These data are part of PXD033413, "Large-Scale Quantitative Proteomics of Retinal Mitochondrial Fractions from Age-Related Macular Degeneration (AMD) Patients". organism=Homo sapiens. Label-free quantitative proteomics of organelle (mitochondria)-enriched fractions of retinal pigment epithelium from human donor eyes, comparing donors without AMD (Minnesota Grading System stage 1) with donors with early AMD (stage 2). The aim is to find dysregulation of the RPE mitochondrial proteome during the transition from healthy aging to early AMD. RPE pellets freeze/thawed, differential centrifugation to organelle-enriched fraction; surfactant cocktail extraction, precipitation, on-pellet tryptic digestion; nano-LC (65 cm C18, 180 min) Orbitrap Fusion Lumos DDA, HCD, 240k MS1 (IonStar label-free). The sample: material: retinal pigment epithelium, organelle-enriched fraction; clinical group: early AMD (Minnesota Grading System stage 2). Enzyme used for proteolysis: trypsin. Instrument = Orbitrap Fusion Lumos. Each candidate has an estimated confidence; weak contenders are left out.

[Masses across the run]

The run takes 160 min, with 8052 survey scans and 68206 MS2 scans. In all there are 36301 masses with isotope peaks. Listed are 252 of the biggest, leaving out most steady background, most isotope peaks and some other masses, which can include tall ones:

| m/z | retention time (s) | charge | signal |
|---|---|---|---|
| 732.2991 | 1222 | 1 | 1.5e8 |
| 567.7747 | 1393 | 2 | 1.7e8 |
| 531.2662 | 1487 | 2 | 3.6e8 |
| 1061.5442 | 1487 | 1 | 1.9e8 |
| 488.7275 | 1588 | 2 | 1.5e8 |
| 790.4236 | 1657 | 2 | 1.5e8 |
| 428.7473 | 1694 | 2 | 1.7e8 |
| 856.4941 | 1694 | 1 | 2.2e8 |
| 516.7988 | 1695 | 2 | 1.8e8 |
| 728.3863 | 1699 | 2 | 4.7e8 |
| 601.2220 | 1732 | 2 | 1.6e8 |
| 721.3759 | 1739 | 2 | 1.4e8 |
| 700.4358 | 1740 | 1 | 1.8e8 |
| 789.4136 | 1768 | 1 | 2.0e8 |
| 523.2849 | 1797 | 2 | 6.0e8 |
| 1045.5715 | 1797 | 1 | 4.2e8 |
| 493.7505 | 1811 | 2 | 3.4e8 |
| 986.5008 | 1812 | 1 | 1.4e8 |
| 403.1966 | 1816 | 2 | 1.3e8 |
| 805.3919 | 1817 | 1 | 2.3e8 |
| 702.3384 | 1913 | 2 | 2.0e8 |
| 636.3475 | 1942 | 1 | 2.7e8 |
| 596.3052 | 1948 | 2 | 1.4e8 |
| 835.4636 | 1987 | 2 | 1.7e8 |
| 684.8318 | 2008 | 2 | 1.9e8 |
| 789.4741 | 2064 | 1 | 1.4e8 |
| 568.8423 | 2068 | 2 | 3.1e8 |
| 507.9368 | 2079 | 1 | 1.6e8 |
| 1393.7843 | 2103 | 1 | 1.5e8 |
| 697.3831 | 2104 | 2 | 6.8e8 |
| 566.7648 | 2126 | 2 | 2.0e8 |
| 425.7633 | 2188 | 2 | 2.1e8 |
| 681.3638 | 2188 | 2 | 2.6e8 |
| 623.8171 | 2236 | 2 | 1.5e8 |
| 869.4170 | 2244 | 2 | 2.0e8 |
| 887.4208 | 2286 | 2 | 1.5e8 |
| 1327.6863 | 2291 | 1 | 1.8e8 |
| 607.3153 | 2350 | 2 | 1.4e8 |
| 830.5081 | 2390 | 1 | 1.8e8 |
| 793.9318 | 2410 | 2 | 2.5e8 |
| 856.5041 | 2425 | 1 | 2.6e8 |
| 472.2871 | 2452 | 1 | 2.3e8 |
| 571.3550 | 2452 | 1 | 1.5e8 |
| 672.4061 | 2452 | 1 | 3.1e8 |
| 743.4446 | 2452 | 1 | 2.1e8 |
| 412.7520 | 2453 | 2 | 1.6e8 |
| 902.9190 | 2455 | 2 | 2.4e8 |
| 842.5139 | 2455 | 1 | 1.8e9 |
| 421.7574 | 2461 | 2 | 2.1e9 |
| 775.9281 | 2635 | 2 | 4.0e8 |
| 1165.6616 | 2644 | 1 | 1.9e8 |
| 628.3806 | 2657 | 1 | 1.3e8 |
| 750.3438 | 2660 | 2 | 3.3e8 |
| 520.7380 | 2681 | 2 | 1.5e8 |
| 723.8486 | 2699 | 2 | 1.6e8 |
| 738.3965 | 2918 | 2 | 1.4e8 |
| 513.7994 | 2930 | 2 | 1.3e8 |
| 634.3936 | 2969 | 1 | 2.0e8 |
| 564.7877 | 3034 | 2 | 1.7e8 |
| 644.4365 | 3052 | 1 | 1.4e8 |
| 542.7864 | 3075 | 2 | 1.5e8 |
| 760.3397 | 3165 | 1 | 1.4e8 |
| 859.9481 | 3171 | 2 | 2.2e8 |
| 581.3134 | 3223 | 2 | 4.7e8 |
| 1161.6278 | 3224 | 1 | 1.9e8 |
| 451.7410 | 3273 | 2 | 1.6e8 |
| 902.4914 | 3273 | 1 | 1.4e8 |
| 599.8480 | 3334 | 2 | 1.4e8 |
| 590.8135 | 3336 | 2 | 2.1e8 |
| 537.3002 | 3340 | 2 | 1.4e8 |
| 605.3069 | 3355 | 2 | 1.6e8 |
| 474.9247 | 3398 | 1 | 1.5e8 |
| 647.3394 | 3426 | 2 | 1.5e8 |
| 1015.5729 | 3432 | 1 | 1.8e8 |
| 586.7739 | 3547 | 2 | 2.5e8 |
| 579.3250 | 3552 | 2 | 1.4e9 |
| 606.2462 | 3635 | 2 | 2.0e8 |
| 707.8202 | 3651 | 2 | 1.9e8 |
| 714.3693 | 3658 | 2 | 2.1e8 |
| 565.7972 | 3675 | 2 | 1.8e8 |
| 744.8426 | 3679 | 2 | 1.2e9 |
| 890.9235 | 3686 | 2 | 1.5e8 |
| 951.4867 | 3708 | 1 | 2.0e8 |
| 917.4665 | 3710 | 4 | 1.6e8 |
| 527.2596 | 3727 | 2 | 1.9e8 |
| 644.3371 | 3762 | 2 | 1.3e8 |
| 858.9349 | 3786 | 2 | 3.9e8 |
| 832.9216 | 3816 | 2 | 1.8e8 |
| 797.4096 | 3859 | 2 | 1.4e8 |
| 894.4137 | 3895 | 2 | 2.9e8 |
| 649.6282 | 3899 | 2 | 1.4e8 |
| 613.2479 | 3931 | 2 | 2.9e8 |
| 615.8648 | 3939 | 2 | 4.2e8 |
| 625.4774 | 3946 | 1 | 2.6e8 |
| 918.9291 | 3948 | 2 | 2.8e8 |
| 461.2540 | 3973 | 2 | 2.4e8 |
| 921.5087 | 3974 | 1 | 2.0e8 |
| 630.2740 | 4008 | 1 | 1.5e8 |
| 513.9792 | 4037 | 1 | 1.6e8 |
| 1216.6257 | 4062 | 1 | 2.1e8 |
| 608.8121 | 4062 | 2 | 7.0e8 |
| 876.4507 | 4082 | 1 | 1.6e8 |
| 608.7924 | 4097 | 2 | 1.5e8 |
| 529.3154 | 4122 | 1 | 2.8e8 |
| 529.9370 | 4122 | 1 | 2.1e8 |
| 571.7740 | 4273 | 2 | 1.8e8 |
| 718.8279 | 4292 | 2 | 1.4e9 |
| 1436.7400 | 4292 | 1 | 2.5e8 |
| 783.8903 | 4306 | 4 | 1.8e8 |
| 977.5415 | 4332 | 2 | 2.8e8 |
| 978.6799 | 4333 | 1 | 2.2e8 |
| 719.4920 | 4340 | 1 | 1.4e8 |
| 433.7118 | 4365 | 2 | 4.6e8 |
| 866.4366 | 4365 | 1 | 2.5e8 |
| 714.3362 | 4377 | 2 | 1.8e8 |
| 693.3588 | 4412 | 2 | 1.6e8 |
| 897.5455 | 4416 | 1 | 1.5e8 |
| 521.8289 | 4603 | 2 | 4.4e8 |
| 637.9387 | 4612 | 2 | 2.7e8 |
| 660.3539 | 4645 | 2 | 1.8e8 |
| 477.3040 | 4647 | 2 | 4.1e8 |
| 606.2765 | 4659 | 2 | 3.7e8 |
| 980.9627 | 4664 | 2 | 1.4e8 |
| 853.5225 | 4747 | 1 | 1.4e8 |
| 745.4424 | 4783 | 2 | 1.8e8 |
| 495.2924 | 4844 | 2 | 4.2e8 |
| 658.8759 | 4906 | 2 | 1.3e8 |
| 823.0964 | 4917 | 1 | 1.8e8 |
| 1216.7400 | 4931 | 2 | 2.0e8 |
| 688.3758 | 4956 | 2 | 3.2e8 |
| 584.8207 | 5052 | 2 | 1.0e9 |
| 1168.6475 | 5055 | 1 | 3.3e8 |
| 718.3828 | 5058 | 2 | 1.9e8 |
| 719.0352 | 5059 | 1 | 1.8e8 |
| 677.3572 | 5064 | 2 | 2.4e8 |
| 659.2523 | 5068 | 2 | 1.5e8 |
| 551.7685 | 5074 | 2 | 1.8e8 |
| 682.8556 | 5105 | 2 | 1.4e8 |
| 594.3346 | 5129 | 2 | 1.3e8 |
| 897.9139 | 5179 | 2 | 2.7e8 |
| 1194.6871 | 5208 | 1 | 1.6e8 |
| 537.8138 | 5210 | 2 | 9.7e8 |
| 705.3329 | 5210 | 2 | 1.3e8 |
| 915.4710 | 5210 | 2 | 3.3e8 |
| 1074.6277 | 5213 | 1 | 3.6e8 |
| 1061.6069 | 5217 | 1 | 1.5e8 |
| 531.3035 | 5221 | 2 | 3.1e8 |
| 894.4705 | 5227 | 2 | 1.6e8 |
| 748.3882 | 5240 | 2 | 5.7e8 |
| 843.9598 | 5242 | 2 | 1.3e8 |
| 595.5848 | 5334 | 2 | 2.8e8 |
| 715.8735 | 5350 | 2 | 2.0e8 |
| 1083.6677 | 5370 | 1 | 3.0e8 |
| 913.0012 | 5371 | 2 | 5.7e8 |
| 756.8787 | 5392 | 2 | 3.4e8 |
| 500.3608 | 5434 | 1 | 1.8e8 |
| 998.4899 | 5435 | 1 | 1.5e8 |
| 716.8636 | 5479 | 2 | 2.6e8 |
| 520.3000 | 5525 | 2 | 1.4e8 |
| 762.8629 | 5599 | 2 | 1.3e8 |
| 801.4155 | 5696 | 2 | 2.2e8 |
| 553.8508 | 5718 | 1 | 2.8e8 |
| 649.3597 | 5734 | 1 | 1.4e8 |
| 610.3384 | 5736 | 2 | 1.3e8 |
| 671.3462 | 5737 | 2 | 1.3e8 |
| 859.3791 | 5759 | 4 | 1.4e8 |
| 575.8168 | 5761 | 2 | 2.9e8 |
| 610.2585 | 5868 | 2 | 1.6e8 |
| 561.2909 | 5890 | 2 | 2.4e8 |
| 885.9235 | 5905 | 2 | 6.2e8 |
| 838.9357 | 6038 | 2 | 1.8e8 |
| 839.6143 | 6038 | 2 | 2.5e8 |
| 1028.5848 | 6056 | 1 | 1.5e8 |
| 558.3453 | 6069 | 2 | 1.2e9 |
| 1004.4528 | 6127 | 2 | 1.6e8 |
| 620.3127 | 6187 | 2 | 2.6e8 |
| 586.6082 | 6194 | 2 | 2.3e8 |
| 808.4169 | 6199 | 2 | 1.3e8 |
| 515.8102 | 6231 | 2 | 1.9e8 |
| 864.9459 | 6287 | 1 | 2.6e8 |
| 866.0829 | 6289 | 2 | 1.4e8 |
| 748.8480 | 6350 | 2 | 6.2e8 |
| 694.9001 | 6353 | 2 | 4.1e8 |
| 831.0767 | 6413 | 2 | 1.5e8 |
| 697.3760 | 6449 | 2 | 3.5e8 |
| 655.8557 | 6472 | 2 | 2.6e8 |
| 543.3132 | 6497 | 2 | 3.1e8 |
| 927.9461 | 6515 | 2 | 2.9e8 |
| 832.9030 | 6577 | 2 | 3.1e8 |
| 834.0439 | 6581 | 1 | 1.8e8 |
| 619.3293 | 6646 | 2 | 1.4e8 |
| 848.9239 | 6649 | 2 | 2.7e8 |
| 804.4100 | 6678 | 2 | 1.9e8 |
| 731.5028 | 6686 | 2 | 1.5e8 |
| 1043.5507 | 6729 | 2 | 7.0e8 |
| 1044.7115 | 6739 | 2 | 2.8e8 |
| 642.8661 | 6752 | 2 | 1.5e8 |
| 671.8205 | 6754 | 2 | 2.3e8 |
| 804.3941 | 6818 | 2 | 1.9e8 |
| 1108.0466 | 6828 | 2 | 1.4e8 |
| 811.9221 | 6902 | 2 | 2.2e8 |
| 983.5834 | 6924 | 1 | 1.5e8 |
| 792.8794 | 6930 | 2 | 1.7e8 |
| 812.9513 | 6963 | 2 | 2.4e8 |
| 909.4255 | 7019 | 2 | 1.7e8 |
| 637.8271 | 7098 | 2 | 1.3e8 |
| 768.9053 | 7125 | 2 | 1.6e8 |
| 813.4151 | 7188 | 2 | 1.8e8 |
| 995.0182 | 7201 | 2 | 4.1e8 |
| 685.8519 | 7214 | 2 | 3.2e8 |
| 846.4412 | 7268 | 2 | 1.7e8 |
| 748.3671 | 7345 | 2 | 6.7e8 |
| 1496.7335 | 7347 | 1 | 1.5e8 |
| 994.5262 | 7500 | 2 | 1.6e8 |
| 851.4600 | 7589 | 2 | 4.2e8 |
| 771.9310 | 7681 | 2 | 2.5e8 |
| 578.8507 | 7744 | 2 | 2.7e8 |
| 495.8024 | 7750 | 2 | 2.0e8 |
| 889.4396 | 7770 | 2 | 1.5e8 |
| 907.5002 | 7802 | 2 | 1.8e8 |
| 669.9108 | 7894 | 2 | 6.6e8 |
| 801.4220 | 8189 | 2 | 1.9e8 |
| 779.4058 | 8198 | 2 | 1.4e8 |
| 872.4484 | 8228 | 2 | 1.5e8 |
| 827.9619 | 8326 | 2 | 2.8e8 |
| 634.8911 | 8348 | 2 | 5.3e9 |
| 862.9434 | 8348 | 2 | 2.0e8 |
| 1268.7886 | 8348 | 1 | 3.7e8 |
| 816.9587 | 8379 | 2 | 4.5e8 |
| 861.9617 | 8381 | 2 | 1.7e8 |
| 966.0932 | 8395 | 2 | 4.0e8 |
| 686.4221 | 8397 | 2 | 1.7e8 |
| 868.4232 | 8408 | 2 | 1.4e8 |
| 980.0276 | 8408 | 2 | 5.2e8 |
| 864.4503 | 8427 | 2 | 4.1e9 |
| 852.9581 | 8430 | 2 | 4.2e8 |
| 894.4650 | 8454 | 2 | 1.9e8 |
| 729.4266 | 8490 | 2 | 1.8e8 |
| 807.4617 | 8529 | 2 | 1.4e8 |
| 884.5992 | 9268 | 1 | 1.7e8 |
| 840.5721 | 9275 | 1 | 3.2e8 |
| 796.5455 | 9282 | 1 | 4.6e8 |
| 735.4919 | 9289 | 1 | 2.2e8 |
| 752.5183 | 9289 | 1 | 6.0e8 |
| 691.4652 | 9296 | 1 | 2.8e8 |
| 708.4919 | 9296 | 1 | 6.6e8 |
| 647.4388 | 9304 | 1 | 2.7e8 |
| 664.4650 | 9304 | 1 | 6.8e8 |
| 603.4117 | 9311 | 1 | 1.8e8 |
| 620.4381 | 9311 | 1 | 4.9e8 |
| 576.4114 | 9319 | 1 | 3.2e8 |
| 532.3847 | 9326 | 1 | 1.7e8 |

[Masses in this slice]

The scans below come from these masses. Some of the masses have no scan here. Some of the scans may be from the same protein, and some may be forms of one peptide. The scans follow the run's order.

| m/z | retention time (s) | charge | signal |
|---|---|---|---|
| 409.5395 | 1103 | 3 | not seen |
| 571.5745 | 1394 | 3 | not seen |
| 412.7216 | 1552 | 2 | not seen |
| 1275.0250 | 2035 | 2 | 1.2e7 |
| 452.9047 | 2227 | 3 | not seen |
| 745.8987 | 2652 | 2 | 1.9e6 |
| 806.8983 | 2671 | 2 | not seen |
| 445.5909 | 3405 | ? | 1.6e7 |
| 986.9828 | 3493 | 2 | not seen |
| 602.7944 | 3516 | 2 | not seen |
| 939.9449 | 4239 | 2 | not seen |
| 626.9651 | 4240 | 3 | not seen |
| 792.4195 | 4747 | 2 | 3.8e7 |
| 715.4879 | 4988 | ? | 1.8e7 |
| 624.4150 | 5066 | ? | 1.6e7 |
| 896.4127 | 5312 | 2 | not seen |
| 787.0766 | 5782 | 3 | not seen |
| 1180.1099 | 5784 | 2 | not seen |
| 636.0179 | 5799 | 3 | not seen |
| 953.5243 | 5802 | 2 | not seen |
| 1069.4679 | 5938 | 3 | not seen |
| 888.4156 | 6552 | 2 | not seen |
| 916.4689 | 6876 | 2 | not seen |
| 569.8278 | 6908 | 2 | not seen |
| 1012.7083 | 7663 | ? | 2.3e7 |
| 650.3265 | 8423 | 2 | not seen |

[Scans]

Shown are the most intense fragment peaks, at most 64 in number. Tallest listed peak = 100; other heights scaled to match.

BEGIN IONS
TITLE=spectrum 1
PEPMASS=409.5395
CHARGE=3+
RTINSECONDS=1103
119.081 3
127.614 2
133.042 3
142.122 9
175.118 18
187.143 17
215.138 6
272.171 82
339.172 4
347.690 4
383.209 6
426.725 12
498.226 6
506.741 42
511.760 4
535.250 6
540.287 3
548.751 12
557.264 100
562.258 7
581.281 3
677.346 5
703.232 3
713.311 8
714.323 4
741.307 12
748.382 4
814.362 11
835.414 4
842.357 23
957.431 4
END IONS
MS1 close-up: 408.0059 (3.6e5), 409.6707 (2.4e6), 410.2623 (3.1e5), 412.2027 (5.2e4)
Possible identities:
#1 ITC(+57.02)SAHREPR | firm
From: Scavenger receptor cysteine-rich type 1 protein M130 (CD163, Q86VB7)
Ion assignments: 557.264 (y9^2+), 272.171 (y2), 506.741 (y8^2+), 175.118 (y1), 187.143 (a2), 426.725 (y7^2+), 548.751 (y9-NH3^2+), 498.226 (y8-NH3^2+), 383.209 (y6^2+), 215.138 (b2), 677.346 (y5-NH3), 835.414 (y7-NH3), 347.690 (y5^2+), 748.382 (y6-NH3), 540.287 (y4-NH3), 133.042 (Imm-C(cam))

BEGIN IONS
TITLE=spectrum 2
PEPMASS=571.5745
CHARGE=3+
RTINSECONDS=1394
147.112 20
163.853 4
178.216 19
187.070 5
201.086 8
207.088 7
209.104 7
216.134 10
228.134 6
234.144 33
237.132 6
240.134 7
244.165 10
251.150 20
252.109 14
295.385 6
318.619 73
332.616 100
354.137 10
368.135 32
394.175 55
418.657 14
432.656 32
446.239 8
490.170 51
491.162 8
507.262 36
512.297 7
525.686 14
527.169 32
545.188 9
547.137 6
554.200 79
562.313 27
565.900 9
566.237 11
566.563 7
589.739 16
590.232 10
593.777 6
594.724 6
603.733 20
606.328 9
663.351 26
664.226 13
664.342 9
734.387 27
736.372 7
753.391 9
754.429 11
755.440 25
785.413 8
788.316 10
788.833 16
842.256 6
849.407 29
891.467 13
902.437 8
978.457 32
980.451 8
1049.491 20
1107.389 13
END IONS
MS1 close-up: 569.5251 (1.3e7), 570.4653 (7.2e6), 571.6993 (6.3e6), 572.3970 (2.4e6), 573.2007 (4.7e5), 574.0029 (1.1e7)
Possible identities:
#1 HNC(+57.02)DHAEDAGVIC(+57.02)SK | firm
From: Scavenger receptor cysteine-rich type 1 protein M130 (CD163, Q86VB7)
Ion assignments: 332.616 (b5^2+), 554.200 (b10^2+), 394.175 (y3), 490.170 (b8^2+), 507.262 (y4), 234.144 (y2), 368.135 (b6^2+), 978.457 (y9), 432.656 (b7^2+), 527.169 (b4), 849.407 (y8), 734.387 (y7), 663.351 (y6), 603.733 (b11^2+), 1049.491 (y10), 147.112 (y1), 525.686 (b9^2+), 252.109 (b2), 1107.389 (b10), 664.226 (b5), 566.237 (parent-NH3^3+ isotope), 216.134 (y2-H2O), 545.188 (b10-H2O^2+), 606.328 (y5), 565.900 (parent-NH3^3+), 201.086 (AE internal), 209.104 (HA internal), 593.777 (y11^2+), 228.134 (AGV internal), 594.724 (b11-H2O^2+), 187.070 (DA internal)

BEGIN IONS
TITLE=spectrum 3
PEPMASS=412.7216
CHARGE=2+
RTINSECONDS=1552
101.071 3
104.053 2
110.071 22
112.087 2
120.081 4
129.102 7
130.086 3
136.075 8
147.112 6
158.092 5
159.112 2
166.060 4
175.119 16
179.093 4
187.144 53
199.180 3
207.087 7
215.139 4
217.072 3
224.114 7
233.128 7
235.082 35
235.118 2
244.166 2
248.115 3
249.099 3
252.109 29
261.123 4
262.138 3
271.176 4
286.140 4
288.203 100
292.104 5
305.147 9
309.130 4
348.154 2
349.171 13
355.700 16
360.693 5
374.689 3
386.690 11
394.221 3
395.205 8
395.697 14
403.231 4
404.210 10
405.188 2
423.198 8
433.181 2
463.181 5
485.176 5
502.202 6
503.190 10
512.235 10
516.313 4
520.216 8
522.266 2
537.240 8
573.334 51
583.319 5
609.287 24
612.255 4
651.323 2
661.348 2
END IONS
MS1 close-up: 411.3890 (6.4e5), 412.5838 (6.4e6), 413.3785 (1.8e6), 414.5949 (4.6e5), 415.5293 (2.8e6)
Possible identities:
#1 NHGLDLR | firm
From: Short-wave-sensitive opsin 1 (OPN1SW, P03999)
Ion assignments: 288.203 (y2), 573.334 (y5), 235.082 (b2-NH3), 252.109 (b2), 110.071 (Imm-H), 175.119 (y1), 355.700 (y6^2+), 404.210 (parent-NH3^2+), 423.198 (HGLD internal), 520.216 (b5-NH3), 537.240 (b5), 224.114 (a2), 158.092 (y1-NH3), 292.104 (b3-NH3), 403.231 (y3), 271.176 (y2-NH3), 516.313 (y4), 309.130 (b3), 286.140 (GLD internal), 405.188 (b4-NH3), 112.087 (Imm-R-NH3)

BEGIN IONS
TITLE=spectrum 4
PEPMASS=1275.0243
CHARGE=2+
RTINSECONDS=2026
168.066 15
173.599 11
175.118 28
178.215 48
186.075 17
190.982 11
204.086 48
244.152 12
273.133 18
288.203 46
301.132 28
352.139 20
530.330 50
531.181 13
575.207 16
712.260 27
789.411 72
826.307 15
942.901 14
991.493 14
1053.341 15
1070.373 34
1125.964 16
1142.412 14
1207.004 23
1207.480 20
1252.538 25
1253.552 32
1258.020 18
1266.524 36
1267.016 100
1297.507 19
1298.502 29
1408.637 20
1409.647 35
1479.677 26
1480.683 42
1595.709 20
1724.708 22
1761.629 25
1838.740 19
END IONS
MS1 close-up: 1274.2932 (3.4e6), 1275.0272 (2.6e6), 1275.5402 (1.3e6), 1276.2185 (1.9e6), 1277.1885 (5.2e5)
Possible identities:
#1 HYC(+57.02)NHNEDAGVTC(+57.02)SDGSDLELR | firm
From: Scavenger receptor cysteine-rich type 1 protein M130 (CD163, Q86VB7)
Ion assignments: 1267.016 (parent-NH3^2+ isotope), 789.411 (y7), 530.330 (y4), 288.203 (y2), 1480.683 (y14 isotope), 1266.524 (parent-NH3^2+), 1070.373 (b8), 1253.552 (y11 isotope), 1298.502 (b11 isotope), 175.118 (y1), 301.132 (b2), 712.260 (b5), 1479.677 (y14), 1252.538 (y11), 1408.637 (y13), 1297.507 (b11), 273.133 (a2), 575.207 (b4), 1053.341 (b8-NH3), 826.307 (b6)

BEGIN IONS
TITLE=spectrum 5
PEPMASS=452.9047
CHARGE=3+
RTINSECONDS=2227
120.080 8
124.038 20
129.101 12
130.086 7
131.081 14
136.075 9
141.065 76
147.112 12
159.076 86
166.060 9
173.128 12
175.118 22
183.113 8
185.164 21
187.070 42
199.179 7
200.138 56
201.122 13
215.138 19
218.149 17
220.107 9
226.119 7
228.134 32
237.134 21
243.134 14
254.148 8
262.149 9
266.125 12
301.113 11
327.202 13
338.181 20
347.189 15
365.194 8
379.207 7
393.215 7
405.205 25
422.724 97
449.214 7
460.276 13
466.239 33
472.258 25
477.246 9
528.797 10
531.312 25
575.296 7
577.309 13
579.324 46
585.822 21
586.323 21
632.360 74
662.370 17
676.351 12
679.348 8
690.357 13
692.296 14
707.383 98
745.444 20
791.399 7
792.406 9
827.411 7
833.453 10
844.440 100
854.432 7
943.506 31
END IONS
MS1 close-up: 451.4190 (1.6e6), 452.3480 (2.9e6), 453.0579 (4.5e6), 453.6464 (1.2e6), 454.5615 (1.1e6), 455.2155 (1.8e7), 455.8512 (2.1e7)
Possible identities:
#1 GENLVHQIQYR | firm
From: Scavenger receptor cysteine-rich type 1 protein M130 (CD163, Q86VB7)
Ion assignments: 844.440 (y6), 707.383 (y5), 422.724 (y6^2+), 159.076 (a2), 200.138 (NL-CO internal), 579.324 (y4), 187.070 (b2), 466.239 (y3), 228.134 (NL internal), 943.506 (y7), 472.258 (y7^2+), 175.118 (y1), 586.323 (y9^2+ isotope), 237.134 (VH internal), 585.822 (y9^2+), 338.181 (y2), 577.309 (y9-NH3^2+), 690.357 (y5-NH3), 327.202 (NLV internal), 266.125 (HQ internal), 301.113 (b3), 528.797 (y8^2+), 136.075 (Imm-Y), 365.194 (VHQ internal), 449.214 (y3-NH3), 827.411 (y6-NH3), 379.207 (HQI internal)
Apparently also in the isolation window: ASITALEAK, 2+, precursor 452.26. Ions: 147.112 (y1), 218.149 (y2), 347.189 (y3), 460.276 (y4), 531.312 (y5), 632.360 (y6), 745.444 (y7)

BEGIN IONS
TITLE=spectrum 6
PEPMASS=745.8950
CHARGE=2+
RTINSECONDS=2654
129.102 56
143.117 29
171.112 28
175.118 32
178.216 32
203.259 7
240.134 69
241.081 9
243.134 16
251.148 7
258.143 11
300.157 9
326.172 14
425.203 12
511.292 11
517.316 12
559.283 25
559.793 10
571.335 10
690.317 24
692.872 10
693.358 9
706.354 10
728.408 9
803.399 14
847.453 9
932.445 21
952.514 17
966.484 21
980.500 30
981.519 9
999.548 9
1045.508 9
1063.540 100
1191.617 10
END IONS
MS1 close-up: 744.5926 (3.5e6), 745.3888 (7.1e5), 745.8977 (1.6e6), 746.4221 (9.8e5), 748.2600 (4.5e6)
Possible identities:
#1 AVEKPPQTEHIEL | firm
From: Liver carboxylesterase 1 (CES1, P23141)
Ion assignments: 1063.540 (y9), 980.500 (b9), 143.117 (a2), 171.112 (b2), 559.283 (b10^2+), 690.317 (PPQTEH internal), 966.484 (y8), 243.134 (y2-H2O), 300.157 (b3)

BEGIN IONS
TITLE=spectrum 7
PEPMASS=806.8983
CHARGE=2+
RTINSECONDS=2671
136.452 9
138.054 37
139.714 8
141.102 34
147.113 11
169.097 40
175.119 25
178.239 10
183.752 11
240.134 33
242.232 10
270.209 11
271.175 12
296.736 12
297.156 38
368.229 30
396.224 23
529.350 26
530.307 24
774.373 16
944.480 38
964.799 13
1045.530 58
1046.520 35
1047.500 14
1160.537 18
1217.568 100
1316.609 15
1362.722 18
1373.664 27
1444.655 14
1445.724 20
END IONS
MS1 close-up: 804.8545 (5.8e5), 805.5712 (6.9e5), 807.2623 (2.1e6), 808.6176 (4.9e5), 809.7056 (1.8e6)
Possible identities:
#1 PAAGVGDTGIEDANAVR | firm
From: Sialic acid-binding Ig-like lectin 9 (SIGLEC9, Q9Y336)
Ion assignments: 1217.568 (y12), 1045.530 (y10), 169.097 (b2), 944.480 (y9), 297.156 (b4), 141.102 (a2), 240.134 (b3), 368.229 (a5), 1373.664 (y14), 175.119 (y1), 530.307 (y5), 396.224 (b5), 774.373 (y7)

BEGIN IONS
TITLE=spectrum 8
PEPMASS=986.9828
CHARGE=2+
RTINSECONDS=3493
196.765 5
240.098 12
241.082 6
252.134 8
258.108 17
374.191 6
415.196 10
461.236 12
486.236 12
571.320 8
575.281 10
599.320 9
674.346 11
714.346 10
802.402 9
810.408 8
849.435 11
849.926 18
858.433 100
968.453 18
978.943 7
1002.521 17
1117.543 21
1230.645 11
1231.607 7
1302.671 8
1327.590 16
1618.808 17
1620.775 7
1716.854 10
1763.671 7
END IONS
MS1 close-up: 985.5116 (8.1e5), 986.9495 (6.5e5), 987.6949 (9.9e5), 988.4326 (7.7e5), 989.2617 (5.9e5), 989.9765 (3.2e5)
Possible identities:
#1 EQPPGYAIDTVQVNGQEK | firm
From: Mitochondrial Rho GTPase 2 (RHOT2, Q8IXI1)
Ion assignments: 858.433 (y16^2+), 1117.543 (y10), 849.926 (y16-NH3^2+), 1618.808 (y15), 258.108 (b2), 1002.521 (y9), 461.236 (y4), 486.236 (PPGYA internal), 240.098 (b2-H2O), 1230.645 (y11), 674.346 (y6), 849.435 (y16-H2O^2+), 575.281 (y5), 415.196 (PPGY internal), 802.402 (y7), 599.320 (PPGYAI internal), 252.134 (PPG internal), 241.082 (b2-NH3)

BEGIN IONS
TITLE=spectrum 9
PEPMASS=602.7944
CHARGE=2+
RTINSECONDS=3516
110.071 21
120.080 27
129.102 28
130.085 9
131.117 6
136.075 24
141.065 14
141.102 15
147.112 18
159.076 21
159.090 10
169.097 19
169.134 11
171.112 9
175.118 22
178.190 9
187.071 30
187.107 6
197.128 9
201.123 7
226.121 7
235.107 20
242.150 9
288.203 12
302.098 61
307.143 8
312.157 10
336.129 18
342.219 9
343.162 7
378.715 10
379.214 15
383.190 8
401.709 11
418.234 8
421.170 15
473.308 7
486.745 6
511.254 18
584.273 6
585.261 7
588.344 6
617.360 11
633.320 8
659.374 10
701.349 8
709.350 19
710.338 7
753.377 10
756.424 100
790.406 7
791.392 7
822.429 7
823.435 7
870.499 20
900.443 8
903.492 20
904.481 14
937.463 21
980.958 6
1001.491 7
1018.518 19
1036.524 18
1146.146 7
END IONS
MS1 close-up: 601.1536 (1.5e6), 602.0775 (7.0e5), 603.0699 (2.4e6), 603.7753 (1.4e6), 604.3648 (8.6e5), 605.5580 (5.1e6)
Possible identities: none found

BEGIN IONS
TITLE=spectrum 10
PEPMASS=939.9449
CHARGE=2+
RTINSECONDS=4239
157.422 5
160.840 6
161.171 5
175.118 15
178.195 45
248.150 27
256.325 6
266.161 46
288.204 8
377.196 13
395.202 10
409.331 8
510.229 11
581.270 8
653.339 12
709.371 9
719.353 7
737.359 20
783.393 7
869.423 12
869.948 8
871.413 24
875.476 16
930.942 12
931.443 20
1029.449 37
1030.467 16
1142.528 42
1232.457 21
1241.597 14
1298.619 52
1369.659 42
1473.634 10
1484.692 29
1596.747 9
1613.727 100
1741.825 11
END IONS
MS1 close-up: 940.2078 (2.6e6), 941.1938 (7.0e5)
Possible identities:
#1 HKEDAGVIC(+57.02)SEFMSLR | firm
From: Scavenger receptor cysteine-rich type 1 protein M130 (CD163, Q86VB7)
Ion assignments: 1613.727 (y14), 1298.619 (y11), 266.161 (b2), 1142.528 (y9), 1369.659 (y12), 1029.449 (y8), 1484.692 (y13), 248.150 (b2-H2O), 871.413 (y15^2+), 737.359 (b7), 931.443 (parent-NH3^2+), 175.118 (y1), 1241.597 (y10), 377.196 (b3-H2O), 930.942 (parent-H2O^2+), 653.339 (y5), 869.423 (y7), 510.229 (b4), 1741.825 (y15), 395.202 (b3), 581.270 (b5), 288.204 (y2), 719.353 (b7-H2O)

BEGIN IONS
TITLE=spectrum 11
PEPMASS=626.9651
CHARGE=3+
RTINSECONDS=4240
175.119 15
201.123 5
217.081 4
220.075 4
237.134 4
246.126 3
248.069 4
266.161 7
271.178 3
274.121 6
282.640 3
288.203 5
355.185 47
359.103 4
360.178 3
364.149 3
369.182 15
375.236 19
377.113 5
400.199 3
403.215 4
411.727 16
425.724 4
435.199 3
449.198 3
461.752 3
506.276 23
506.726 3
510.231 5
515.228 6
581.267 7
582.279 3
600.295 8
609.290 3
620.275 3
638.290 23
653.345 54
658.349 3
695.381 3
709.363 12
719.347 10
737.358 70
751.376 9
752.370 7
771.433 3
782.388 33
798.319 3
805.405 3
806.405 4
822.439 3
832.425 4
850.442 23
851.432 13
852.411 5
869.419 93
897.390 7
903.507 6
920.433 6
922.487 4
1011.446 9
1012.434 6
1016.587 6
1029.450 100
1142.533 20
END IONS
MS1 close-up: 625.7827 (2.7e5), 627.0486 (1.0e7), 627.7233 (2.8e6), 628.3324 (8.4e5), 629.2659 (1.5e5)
Same neutral mass as scan 10, in a different charge state and at about the same time. Shared peaks include scan 10's b5, b7, y1, y2, y5, y7, y8 and y9.
Possible identities:
#1 HKEDAGVIC(+57.02)SEFMSLR | firm
From: Scavenger receptor cysteine-rich type 1 protein M130 (CD163, Q86VB7)
Ion assignments: 1029.450 (y8), 869.419 (y7), 737.358 (b7), 653.345 (y5), 782.388 (y6), 850.442 (b8), 638.290 (b6), 506.276 (y4), 1142.533 (y9), 375.236 (y3), 369.182 (b7^2+), 175.119 (y1), 709.363 (a7), 719.347 (b7-H2O), 1011.446 (y8-H2O), 266.161 (b2), 581.267 (b5), 274.121 (IC(+57.02) internal), 515.228 (y8^2+), 201.123 (SL internal), 510.231 (b4), 288.203 (y2), 377.113 (C(+57.02)SE internal), 832.425 (b8-H2O), 359.103 (C(+57.02)SE-H2O internal), 220.075 (C(+57.02)S-CO internal), 217.081 (SE internal), 425.724 (b8^2+), 248.069 (C(+57.02)S internal), 360.178 (b7-H2O^2+), 364.149 (SEF internal), 246.126 (IC(+57.02)-CO internal), 620.275 (b6-H2O), 271.178 (y2-NH3)

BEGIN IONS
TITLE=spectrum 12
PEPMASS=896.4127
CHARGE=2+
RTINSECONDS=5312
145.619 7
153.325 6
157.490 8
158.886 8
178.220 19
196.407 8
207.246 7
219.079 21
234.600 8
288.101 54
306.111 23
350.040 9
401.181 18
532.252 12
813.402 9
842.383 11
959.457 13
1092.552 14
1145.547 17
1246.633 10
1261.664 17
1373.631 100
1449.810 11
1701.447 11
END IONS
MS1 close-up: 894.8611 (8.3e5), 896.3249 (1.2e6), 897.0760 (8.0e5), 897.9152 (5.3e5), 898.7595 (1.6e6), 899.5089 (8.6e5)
Possible identities:
#1 AM(+15.99)SIPMWVDNVQC(+57.02)PK | good
From: Scavenger receptor cysteine-rich type 1 protein M130 (CD163, Q86VB7)
Ion assignments: 1373.631 (y11), 288.101 (b3-H2O), 306.111 (b3), 219.079 (b2), 401.181 (b4-H2O), 1145.547 (y9), 959.457 (y8), 532.252 (y4), 842.383 (y7-H2O)

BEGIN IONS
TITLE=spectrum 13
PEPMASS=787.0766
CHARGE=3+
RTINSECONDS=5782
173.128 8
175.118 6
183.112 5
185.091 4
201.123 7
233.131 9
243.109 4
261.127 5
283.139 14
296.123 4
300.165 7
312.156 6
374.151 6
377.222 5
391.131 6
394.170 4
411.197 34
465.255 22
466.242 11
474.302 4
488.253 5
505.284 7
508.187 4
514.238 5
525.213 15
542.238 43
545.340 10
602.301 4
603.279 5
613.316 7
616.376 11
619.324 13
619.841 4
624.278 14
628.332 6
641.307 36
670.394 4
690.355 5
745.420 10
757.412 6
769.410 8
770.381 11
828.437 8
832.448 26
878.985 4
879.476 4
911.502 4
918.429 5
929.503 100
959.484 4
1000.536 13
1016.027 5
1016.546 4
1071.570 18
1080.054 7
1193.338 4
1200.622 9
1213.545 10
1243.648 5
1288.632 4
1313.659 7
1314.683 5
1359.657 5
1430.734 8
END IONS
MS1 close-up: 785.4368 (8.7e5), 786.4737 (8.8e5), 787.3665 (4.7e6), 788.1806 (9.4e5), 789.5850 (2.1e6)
Possible identities:
#1 VTEC(+57.02)LSLDKLEAAPSEAALVSR | firm
From: Phospholipid-transporting ATPase ABCA7 (ABCA7, Q8IZY2)
Ion assignments: 929.503 (y9), 832.448 (y8), 465.255 (y9^2+), 1071.570 (y11), 1000.536 (y10), 616.376 (y6), 545.340 (y5), 745.420 (y7), 1200.622 (y12), 1430.734 (b13), 173.128 (a2), 1080.054 (y20^2+), 201.123 (b2), 312.156 (b3-H2O), 175.118 (y1), 183.112 (b2-H2O), 603.279 (b5), 918.429 (b8), 1288.632 (b11), 878.985 (y17^2+), 911.502 (y9-H2O), 185.091 (PS internal), 474.302 (y4)

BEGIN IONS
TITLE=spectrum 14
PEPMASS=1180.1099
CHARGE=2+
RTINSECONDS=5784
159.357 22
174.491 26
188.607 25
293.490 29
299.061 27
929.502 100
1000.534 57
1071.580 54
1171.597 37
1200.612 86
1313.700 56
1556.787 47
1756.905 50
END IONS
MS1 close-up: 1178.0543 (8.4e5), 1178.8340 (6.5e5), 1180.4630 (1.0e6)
The same neutral mass as scan 13, at another charge and at about the same time. Shared peaks include scan 13's y9, y10, y11 and y12.
Possible identities:
#1 VTEC(+57.02)LSLDKLEAAPSEAALVSR | tentative
From: Phospholipid-transporting ATPase ABCA7 (ABCA7, Q8IZY2), if the peptide is right
Ion assignments: 929.502 (y9), 1200.612 (y12), 1000.534 (y10), 1313.700 (y13), 1071.580 (y11), 1171.597 (parent-NH3^2+)

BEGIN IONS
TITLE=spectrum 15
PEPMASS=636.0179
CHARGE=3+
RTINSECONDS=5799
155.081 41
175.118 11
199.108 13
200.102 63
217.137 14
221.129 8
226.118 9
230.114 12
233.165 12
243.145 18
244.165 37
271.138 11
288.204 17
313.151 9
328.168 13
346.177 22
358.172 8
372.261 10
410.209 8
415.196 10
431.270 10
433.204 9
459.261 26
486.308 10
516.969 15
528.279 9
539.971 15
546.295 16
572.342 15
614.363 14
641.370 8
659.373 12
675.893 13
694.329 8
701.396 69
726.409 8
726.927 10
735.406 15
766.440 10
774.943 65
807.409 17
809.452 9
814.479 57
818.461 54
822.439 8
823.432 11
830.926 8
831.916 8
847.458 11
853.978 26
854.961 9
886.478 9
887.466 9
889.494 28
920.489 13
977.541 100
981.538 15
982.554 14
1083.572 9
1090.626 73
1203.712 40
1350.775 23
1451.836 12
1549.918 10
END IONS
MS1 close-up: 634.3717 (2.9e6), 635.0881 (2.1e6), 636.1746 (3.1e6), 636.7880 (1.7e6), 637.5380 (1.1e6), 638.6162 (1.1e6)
Possible identities:
#1 GAAASPTFLLYLSQNKPK | firm
From: T-cell surface glycoprotein CD8 alpha chain (CD8A, P01732)
Ion assignments: 977.541 (y8), 1090.626 (y9), 701.396 (y6), 774.943 (y13^2+), 200.102 (b3), 814.479 (y7), 818.461 (y14^2+), 1203.712 (y10), 244.165 (y2), 889.494 (y16^2+), 853.978 (y15^2+), 459.261 (PTFL internal), 1350.775 (y11), 346.177 (PTF internal), 243.145 (a4), 572.342 (PTFLL internal), 735.406 (PTFLLY internal), 614.363 (y5), 675.893 (y11^2+), 328.168 (PTF-H2O internal), 199.108 (PT internal), 230.114 (AAS internal), 1451.836 (y12), 271.138 (b4), 823.432 (b16-NH3^2+), 486.308 (y4), 372.261 (y3), 809.452 (y14-H2O^2+), 726.409 (y12^2+), 358.172 (b5)

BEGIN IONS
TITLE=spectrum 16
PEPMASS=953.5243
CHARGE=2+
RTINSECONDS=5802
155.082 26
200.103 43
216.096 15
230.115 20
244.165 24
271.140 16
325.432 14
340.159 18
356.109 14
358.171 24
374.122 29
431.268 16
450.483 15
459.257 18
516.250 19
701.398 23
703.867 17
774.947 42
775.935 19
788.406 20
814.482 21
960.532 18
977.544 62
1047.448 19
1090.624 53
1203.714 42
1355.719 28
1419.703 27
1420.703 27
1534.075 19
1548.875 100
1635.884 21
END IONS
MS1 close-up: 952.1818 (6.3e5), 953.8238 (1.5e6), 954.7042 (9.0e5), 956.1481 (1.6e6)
The same neutral mass as scan 15, at another charge and at about the same time. Recurring here: scan 15's b5, y2, y6, y7, y8, y9, y10 and y13^2+.
Possible identities:
#1 GAAASPTFLLYLSQNKPK | firm
From: T-cell surface glycoprotein CD8 alpha chain (CD8A, P01732)
Ion assignments: 1548.875 (y13), 977.544 (y8), 1090.624 (y9), 200.103 (b3), 1203.714 (y10), 774.947 (y13^2+), 244.165 (y2), 358.171 (b5), 701.398 (y6), 1635.884 (y14), 814.482 (y7), 230.115 (AAS internal), 459.257 (PTFL internal), 340.159 (b5-H2O), 960.532 (y8-NH3), 271.140 (b4), 216.096 (SQ internal)

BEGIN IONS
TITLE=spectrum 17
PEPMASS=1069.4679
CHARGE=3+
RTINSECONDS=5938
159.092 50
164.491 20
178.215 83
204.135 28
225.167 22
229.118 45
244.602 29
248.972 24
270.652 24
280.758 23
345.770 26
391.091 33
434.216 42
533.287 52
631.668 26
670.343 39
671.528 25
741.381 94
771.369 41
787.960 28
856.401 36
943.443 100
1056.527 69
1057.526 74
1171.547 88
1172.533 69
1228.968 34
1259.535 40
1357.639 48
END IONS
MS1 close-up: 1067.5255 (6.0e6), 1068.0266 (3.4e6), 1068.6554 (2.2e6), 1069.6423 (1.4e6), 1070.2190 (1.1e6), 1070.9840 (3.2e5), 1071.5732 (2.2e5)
Possible identities:
#1 VEIYHEGSWGTIC(+57.02)DDSWDLSDAHVVC(+57.02)R | good
From: Scavenger receptor cysteine-rich type 1 protein M130 (CD163, Q86VB7)
Ion assignments: 943.443 (y8), 741.381 (y6), 1171.547 (y10), 1057.526 (y9 isotope), 1056.527 (y9), 533.287 (y4), 159.092 (Imm-W), 1357.639 (y11), 229.118 (b2), 434.216 (y3), 771.369 (b6), 670.343 (y5), 856.401 (y7), 391.091 (C(+57.02)DD internal)

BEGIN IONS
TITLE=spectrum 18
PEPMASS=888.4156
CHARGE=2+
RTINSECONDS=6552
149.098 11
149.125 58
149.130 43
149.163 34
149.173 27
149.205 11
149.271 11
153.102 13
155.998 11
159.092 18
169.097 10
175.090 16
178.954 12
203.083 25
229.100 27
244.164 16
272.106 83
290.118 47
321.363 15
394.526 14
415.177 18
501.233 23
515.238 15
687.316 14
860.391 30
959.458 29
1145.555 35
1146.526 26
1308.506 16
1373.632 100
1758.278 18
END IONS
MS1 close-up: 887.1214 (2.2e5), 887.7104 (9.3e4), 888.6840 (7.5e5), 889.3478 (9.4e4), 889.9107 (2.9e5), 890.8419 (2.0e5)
Relative to scan 12, this peptide measures about 15.99 Da lighter. Shared peaks include scan 12's y8, y9 and y11. Shifted by that mass: that scan's b2 to 203.083, b3 to 290.118.
Possible identities:
#1 AMSIPMWVDNVQC(+57.02)PK | firm
From: Scavenger receptor cysteine-rich type 1 protein M130 (CD163, Q86VB7)
Ion assignments: 1373.632 (y11), 272.106 (b3-H2O), 290.118 (b3), 1145.555 (y9), 860.391 (y7), 959.458 (y8), 229.100 (PM internal), 203.083 (b2), 159.092 (Imm-W), 415.177 (PMW internal), 175.090 (a2), 244.164 (y2), 515.238 (y4-NH3), 687.316 (y11^2+)

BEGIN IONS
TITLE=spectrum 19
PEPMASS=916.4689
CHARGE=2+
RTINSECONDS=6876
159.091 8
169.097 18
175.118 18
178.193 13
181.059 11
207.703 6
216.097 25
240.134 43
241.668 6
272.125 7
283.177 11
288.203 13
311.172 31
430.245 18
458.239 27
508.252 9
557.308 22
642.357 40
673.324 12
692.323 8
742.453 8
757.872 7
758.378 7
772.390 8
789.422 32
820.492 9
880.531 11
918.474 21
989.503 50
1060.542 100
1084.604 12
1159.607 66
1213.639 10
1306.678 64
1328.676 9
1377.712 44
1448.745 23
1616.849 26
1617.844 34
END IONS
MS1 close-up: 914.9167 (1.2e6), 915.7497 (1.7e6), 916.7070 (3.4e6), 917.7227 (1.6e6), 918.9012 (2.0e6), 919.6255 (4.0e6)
Possible identities:
#1 SQPAAAFVAAEFPGAELR | firm
From: Phospholipid-transporting ATPase ABCA7 (ABCA7, Q8IZY2)
Ion assignments: 1060.542 (y10), 1159.607 (y11), 1306.678 (y12), 989.503 (y9), 1377.712 (y13), 240.134 (PAA internal), 642.357 (y6), 1617.844 (y16 isotope), 789.422 (y7), 311.172 (PAAA internal), 458.239 (PAAAF internal), 1616.849 (y16), 216.097 (b2), 1448.745 (y14), 557.308 (PAAAFV internal), 918.474 (y8), 175.118 (y1), 169.097 (PA internal), 288.203 (y2), 673.324 (b7), 508.252 (b6-H2O), 772.390 (b8), 272.125 (AAE internal)

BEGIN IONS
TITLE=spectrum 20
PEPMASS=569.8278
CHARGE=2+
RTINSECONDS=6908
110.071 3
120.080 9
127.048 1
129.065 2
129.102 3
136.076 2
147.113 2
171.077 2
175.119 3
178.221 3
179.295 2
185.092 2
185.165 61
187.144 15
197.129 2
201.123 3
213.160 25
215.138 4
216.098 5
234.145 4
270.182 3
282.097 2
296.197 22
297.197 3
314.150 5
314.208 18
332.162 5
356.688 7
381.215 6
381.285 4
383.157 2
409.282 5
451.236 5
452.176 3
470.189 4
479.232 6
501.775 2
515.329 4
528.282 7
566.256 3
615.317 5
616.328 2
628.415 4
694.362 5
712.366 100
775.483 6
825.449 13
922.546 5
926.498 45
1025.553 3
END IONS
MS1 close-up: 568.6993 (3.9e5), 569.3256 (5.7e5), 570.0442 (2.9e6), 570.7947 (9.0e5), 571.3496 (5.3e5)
Possible identities:
#1 LVTIPSFFSK | firm
From: Short-wave-sensitive opsin 1 (OPN1SW, P03999)
Ion assignments: 712.366 (y6), 185.165 (a2), 926.498 (y8), 213.160 (b2), 296.197 (b3-H2O), 314.208 (b3), 187.144 (TI-CO internal), 825.449 (y7), 120.080 (Imm-F), 356.688 (y6^2+), 528.282 (y4), 381.215 (y3), 479.232 (PSFF internal), 694.362 (y6-H2O), 409.282 (b4-H2O), 332.162 (PSF internal), 314.150 (PSF-H2O internal), 615.317 (y5), 215.138 (TI internal), 234.145 (y2), 201.123 (VT internal), 129.102 (y1-H2O), 566.256 (PSFFS internal), 185.092 (PS internal), 197.129 (TI-H2O internal), 147.113 (y1)

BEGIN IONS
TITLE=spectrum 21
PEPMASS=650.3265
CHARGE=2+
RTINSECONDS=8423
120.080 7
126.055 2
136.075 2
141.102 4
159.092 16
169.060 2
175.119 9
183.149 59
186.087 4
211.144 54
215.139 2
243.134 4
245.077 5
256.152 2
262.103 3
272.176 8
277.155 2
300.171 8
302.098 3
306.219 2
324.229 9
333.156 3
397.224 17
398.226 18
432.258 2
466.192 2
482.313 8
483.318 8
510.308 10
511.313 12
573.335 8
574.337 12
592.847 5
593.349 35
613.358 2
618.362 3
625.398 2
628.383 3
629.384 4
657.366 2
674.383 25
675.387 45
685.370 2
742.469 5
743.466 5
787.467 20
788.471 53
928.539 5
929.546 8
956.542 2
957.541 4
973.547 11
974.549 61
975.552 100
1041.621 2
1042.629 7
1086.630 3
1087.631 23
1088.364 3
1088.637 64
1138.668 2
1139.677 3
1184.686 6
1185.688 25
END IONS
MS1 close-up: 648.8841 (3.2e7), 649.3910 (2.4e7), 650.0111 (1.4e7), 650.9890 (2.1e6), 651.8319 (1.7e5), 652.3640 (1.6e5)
Possible identities: not identified

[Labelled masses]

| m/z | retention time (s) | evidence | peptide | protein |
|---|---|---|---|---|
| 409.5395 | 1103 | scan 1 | ITC(+57.02)SAHREPR | CD163 |
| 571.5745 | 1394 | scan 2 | HNC(+57.02)DHAEDAGVIC(+57.02)SK | CD163 |
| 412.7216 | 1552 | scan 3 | NHGLDLR | OPN1SW |
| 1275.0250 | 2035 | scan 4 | HYC(+57.02)NHNEDAGVTC(+57.02)SDGSDLELR | CD163 |
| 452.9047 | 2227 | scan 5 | GENLVHQIQYR | CD163 |
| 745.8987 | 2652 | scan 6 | AVEKPPQTEHIEL | CES1 |
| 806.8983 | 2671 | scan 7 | PAAGVGDTGIEDANAVR | SIGLEC9 |
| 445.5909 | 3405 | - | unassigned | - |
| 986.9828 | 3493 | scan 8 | EQPPGYAIDTVQVNGQEK | RHOT2 |
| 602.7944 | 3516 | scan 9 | unassigned | - |
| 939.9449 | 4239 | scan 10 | HKEDAGVIC(+57.02)SEFMSLR | CD163 |
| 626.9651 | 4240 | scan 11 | HKEDAGVIC(+57.02)SEFMSLR | CD163 |
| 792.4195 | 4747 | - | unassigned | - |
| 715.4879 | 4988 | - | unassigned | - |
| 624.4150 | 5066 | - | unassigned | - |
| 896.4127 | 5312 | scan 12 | AM(+15.99)SIPMWVDNVQC(+57.02)PK | CD163 |
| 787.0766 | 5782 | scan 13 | VTEC(+57.02)LSLDKLEAAPSEAALVSR | ABCA7 |
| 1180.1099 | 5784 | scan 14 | VTEC(+57.02)LSLDKLEAAPSEAALVSR (uncertain) | ABCA7, if the peptide is right |
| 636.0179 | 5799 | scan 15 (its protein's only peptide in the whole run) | GAAASPTFLLYLSQNKPK | CD8A (rests on one peptide) |
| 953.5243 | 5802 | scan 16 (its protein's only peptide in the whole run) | GAAASPTFLLYLSQNKPK | CD8A (rests on one peptide) |
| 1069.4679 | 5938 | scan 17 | VEIYHEGSWGTIC(+57.02)DDSWDLSDAHVVC(+57.02)R | CD163 |
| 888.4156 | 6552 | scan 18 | AMSIPMWVDNVQC(+57.02)PK | CD163 |
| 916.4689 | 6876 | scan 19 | SQPAAAFVAAEFPGAELR | ABCA7 |
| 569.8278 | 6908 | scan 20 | LVTIPSFFSK | OPN1SW |
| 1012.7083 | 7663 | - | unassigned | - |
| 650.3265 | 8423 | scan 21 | unassigned | - |

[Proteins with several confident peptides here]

- Scans 1, 2, 4, 5, 10, 11, 12, 17 and 18: 7 peptides of Scavenger receptor cysteine-rich type 1 protein M130 (CD163, Q86VB7). These scans cover residues 246-260, 353-374, 470-479, 732-758, 810-825, 883-897 and 1087-1097 of its 1156 residues.
- Scans 3 and 20: 2 peptides of Short-wave-sensitive opsin 1 (OPN1SW, P03999). These scans cover residues 274-290 of its 345 residues.
- Scans 13 and 19: 2 peptides of Phospholipid-transporting ATPase ABCA7 (ABCA7, Q8IZY2). These scans cover residues 403-424 and 2031-2048 of its 2146 residues. Scan 14 may belong here too.